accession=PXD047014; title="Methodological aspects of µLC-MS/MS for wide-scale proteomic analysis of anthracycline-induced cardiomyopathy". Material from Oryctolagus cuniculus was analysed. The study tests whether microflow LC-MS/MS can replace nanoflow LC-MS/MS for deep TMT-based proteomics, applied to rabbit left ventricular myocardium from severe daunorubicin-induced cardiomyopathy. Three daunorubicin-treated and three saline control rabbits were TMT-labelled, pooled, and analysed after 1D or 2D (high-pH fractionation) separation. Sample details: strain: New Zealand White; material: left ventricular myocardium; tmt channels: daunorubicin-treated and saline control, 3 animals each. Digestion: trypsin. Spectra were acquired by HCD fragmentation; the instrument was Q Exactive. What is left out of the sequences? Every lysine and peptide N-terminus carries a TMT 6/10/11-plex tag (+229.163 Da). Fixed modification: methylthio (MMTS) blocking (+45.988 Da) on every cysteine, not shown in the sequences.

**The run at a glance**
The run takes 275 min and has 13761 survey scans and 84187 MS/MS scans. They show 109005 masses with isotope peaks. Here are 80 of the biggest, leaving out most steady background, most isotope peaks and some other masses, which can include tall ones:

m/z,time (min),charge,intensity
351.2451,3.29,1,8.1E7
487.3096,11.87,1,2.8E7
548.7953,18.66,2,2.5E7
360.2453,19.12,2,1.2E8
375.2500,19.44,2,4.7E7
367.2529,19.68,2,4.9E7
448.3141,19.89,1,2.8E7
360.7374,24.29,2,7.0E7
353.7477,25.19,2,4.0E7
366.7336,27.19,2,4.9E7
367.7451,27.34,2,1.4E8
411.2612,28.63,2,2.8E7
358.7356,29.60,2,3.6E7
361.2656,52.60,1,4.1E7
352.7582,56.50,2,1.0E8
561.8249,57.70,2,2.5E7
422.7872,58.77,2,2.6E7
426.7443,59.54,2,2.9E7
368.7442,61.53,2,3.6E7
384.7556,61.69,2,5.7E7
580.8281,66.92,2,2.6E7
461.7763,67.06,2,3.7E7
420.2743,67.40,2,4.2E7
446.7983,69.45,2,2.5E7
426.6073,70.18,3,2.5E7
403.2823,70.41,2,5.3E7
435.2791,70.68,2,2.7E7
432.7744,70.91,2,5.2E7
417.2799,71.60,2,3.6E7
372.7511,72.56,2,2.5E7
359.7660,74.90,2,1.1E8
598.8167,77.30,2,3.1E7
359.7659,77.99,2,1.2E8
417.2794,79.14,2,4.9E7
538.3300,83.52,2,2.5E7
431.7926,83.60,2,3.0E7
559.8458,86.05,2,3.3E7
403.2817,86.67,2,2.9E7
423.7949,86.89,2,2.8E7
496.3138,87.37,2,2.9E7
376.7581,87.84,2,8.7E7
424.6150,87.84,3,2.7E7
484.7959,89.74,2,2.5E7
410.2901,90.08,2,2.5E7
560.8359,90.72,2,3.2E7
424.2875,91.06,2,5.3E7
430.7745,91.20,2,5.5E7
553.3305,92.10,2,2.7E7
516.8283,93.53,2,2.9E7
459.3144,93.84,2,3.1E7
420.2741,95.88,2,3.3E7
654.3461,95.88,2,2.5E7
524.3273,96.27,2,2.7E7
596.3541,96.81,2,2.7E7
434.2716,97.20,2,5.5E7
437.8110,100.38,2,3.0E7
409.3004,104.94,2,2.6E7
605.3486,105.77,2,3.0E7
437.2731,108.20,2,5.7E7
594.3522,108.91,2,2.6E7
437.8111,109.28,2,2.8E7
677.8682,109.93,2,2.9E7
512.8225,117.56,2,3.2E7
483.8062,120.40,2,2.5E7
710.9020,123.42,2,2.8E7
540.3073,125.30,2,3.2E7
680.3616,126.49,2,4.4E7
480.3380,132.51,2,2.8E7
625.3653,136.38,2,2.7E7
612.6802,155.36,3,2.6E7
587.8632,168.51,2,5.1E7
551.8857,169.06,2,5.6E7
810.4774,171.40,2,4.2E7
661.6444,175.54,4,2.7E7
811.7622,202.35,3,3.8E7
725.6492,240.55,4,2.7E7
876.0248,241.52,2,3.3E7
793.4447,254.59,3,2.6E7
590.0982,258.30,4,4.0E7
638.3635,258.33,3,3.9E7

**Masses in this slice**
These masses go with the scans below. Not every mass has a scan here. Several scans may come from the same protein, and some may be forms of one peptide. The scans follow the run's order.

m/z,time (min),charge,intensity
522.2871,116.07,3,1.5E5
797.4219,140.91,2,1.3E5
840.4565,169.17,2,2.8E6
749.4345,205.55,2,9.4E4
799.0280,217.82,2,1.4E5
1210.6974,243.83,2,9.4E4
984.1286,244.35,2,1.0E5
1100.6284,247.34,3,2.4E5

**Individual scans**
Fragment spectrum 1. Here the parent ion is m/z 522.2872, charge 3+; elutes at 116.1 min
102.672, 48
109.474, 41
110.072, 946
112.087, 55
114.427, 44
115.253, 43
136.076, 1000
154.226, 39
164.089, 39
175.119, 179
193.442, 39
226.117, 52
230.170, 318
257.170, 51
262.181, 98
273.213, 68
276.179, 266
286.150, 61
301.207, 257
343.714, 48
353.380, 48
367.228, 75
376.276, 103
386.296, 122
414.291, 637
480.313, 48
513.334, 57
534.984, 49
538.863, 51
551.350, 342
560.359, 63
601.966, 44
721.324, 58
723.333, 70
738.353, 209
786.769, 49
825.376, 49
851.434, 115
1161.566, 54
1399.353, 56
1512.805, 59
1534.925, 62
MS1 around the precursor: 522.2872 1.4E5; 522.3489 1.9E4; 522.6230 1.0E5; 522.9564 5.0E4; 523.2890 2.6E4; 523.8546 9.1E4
Top candidate: AIHYLNTGYQR - 0.99
Peak identities: 110.072 -> imm H, 112.087 -> imm R-17, 136.076 -> imm Y, 175.119 -> y1, 230.170 -> tag ion, 273.213 -> a1, 276.179 -> b3^2, 286.150 -> y2-17, 301.207 -> b1, 386.296 -> a2, 414.291 -> b2, 551.350 -> b3, 721.324 -> y6-17, 738.353 -> y6, 851.434 -> y7

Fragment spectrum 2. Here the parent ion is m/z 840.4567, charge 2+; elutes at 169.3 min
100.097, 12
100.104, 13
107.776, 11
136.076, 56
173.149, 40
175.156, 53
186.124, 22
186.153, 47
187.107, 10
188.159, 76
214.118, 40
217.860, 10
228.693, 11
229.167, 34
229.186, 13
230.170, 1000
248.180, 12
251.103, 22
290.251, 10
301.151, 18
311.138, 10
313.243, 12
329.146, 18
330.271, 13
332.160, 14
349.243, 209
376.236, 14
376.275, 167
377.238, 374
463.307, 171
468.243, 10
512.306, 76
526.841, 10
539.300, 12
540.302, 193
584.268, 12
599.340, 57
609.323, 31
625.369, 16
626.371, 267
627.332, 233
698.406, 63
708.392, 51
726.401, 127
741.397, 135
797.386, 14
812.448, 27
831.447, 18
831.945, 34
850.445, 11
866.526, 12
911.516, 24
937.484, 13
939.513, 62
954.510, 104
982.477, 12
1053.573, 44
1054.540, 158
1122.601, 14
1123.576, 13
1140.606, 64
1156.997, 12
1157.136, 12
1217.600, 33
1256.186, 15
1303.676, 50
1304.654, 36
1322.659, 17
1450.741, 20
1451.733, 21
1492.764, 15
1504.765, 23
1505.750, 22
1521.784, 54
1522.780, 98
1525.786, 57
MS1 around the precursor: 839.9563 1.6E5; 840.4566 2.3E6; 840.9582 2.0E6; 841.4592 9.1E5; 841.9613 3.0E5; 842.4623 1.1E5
Top candidate: FYSVNVDYSK - 0.99
Peak identities: 136.076 -> imm Y, 186.124 -> int(VN-28), 187.107 -> int(SV), 214.118 -> int(VN), 230.170 -> tag ion, 251.103 -> int(YS), 301.151 -> int(SVN), 329.146 -> int(NVD), 349.243 -> a1, 376.275 -> y1, 377.238 -> b1, 463.307 -> y2, 512.306 -> a2, 540.302 -> b2, 599.340 -> a3, 609.323 -> b3-18, 626.371 -> y3, 627.332 -> b3, 698.406 -> a4, 708.392 -> b4-18, 726.401 -> b4, 741.397 -> y4, 831.447 -> prec-18^2, 831.945 -> prec-17^2, 911.516 -> a6, 937.484 -> y6-17, 939.513 -> b6, 954.510 -> y6, 1053.573 -> y7, 1054.540 -> b7, 1122.601 -> y8-18, 1123.576 -> y8-17, 1140.606 -> y8, 1217.600 -> b8, 1303.676 -> y9

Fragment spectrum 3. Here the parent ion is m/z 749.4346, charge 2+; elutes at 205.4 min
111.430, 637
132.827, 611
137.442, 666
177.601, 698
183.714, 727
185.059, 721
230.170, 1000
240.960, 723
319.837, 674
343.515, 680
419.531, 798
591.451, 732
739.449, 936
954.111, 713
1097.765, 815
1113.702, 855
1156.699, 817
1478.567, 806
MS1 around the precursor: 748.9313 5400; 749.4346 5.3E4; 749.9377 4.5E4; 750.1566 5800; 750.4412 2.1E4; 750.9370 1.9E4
Top candidate: unknown

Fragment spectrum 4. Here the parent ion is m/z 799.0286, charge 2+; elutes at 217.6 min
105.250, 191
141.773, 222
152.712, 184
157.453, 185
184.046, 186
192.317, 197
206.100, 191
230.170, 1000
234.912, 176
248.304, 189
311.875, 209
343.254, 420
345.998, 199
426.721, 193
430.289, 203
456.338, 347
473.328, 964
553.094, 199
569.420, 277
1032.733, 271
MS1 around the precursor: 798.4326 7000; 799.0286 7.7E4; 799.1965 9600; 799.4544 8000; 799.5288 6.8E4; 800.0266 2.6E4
Top candidate: LLLQQVSLPK - 0.90
Peak identities: 230.170 -> tag ion, 343.254 -> b1, 456.338 -> b2, 473.328 -> y2, 569.420 -> b3

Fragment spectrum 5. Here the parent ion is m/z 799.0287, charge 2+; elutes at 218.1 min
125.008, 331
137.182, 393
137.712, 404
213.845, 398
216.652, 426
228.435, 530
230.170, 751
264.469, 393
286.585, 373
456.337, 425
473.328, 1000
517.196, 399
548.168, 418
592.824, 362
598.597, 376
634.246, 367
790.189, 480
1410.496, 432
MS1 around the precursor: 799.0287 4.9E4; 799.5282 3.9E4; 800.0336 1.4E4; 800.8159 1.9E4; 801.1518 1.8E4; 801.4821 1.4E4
Top candidate: LLLQQVSLPK - 0.60
Peak identities: 230.170 -> tag ion, 456.337 -> b2, 473.328 -> y2

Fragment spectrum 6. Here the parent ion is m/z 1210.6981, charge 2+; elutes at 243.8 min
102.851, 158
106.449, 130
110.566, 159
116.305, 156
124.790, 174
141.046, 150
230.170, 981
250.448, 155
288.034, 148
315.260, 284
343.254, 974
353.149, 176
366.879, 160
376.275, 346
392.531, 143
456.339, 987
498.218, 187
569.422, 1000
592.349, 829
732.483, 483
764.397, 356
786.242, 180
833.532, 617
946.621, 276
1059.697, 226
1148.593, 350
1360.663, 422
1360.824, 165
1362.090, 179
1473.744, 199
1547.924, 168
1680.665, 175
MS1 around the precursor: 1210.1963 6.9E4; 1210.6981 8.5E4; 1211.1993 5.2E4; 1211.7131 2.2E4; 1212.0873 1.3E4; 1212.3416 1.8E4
Top candidate: LLIYTILPDGEVVGDSEK isolated at M+1 - 0.99
Peak identities: 230.170 -> tag ion, 315.260 -> a1, 343.254 -> b1, 376.275 -> y1, 456.339 -> b2, 498.218 -> int(PDGEV), 569.422 -> b3, 592.349 -> y3, 732.483 -> b4, 764.397 -> y5, 833.532 -> b5, 946.621 -> b6, 1059.697 -> b7, 1148.593 -> y9, 1360.663 -> y11, 1473.744 -> y12

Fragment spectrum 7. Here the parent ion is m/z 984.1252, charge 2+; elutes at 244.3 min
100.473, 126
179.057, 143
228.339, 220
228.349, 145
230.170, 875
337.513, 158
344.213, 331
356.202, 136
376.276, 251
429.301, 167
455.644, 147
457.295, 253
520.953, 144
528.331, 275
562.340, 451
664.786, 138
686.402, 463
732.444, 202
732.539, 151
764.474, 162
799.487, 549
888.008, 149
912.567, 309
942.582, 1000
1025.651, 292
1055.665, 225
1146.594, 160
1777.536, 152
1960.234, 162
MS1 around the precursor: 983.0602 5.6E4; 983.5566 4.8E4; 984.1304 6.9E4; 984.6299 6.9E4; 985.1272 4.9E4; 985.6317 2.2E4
Top candidate: NLAGTLILPLGIGEK - 0.99
Peak identities: 230.170 -> tag ion, 344.213 -> b1, 376.276 -> y1, 429.301 -> a2, 457.295 -> b2, 528.331 -> b3, 562.340 -> y3, 686.402 -> b5, 732.444 -> y5, 799.487 -> b6, 912.567 -> b7, 942.582 -> y7, 1025.651 -> b8, 1055.665 -> y8

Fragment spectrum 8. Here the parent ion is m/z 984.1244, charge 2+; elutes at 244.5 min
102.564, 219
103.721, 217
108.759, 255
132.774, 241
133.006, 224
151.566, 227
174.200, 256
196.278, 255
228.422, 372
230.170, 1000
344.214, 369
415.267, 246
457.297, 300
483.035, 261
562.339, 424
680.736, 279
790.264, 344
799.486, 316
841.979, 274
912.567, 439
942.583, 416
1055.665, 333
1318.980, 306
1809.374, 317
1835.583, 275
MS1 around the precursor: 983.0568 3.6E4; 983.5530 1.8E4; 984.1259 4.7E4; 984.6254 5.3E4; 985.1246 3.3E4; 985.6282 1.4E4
The same precursor as scan 7 and at about the same time. The peaks in common include that scan's b1, b2, b6, b7, y3, y7 and y8.
Top candidate: NLAGTLILPLGIGEK - 0.90
Peak identities: 230.170 -> tag ion, 344.214 -> b1, 457.297 -> b2, 562.339 -> y3, 799.486 -> b6, 912.567 -> b7, 942.583 -> y7, 1055.665 -> y8

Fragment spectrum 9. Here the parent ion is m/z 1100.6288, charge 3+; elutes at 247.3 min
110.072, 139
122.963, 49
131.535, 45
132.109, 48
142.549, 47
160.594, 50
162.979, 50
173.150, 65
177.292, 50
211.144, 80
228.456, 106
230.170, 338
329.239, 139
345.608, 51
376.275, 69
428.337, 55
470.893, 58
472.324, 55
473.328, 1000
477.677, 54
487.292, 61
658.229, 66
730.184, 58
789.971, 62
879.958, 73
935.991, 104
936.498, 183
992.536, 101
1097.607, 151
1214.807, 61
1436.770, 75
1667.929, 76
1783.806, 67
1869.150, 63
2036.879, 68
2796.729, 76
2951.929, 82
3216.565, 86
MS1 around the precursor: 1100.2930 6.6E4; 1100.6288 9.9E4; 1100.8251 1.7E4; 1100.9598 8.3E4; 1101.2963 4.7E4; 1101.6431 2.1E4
Top candidate: VVSLDENFRPQNELIPLLYIQDPK isolated at M+1 - 0.85
Peak identities: 230.170 -> tag ion, 329.239 -> b1, 376.275 -> y1, 473.328 -> y2, 487.292 -> int(PLLY), 935.991 -> b14^2, 936.498 -> b14^2 13C, 992.536 -> b15^2, 1097.607 -> b17^2

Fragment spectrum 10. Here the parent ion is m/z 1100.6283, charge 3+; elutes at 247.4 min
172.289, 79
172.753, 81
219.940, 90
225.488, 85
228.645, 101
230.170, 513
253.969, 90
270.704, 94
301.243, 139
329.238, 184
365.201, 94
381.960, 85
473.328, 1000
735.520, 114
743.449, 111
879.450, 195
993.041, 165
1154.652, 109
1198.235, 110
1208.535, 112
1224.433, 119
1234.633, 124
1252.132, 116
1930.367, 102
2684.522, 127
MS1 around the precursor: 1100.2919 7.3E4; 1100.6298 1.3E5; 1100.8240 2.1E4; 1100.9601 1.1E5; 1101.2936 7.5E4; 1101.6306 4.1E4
Top candidate: VVSLDENFRPQNELIPLLYIQDPK isolated at M+1 - 0.55
Peak identities: 230.170 -> tag ion, 301.243 -> a1, 329.238 -> b1, 473.328 -> y2, 743.449 -> b5, 879.450 -> b13^2

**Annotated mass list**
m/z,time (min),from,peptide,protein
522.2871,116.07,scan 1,AIHYLNTGYQR,A2M
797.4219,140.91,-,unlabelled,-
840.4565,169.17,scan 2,FYSVNVDYSK,NDUFA4
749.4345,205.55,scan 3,unlabelled,-
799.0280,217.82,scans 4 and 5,LLLQQVSLPK,A2M
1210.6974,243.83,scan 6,LLIYTILPDGEVVGDSEK isolated at M+1,A2M
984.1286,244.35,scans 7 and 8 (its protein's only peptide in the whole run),NLAGTLILPLGIGEK,C1q domain-containing protein (G1TZA1) (rests on one peptide)
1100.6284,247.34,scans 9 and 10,VVSLDENFRPQNELIPLLYIQDPK isolated at M+1,A2M

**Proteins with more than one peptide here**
- Scans 1, 4, 6 and 9: 4 peptides of Alpha-2-macroglobulin (A2M, G1SQ70). These scans cover residues 148-171, 540-557, 1003-1013 and 1291-1300 of its 1467 residues. Scans 5 and 10 may belong here too.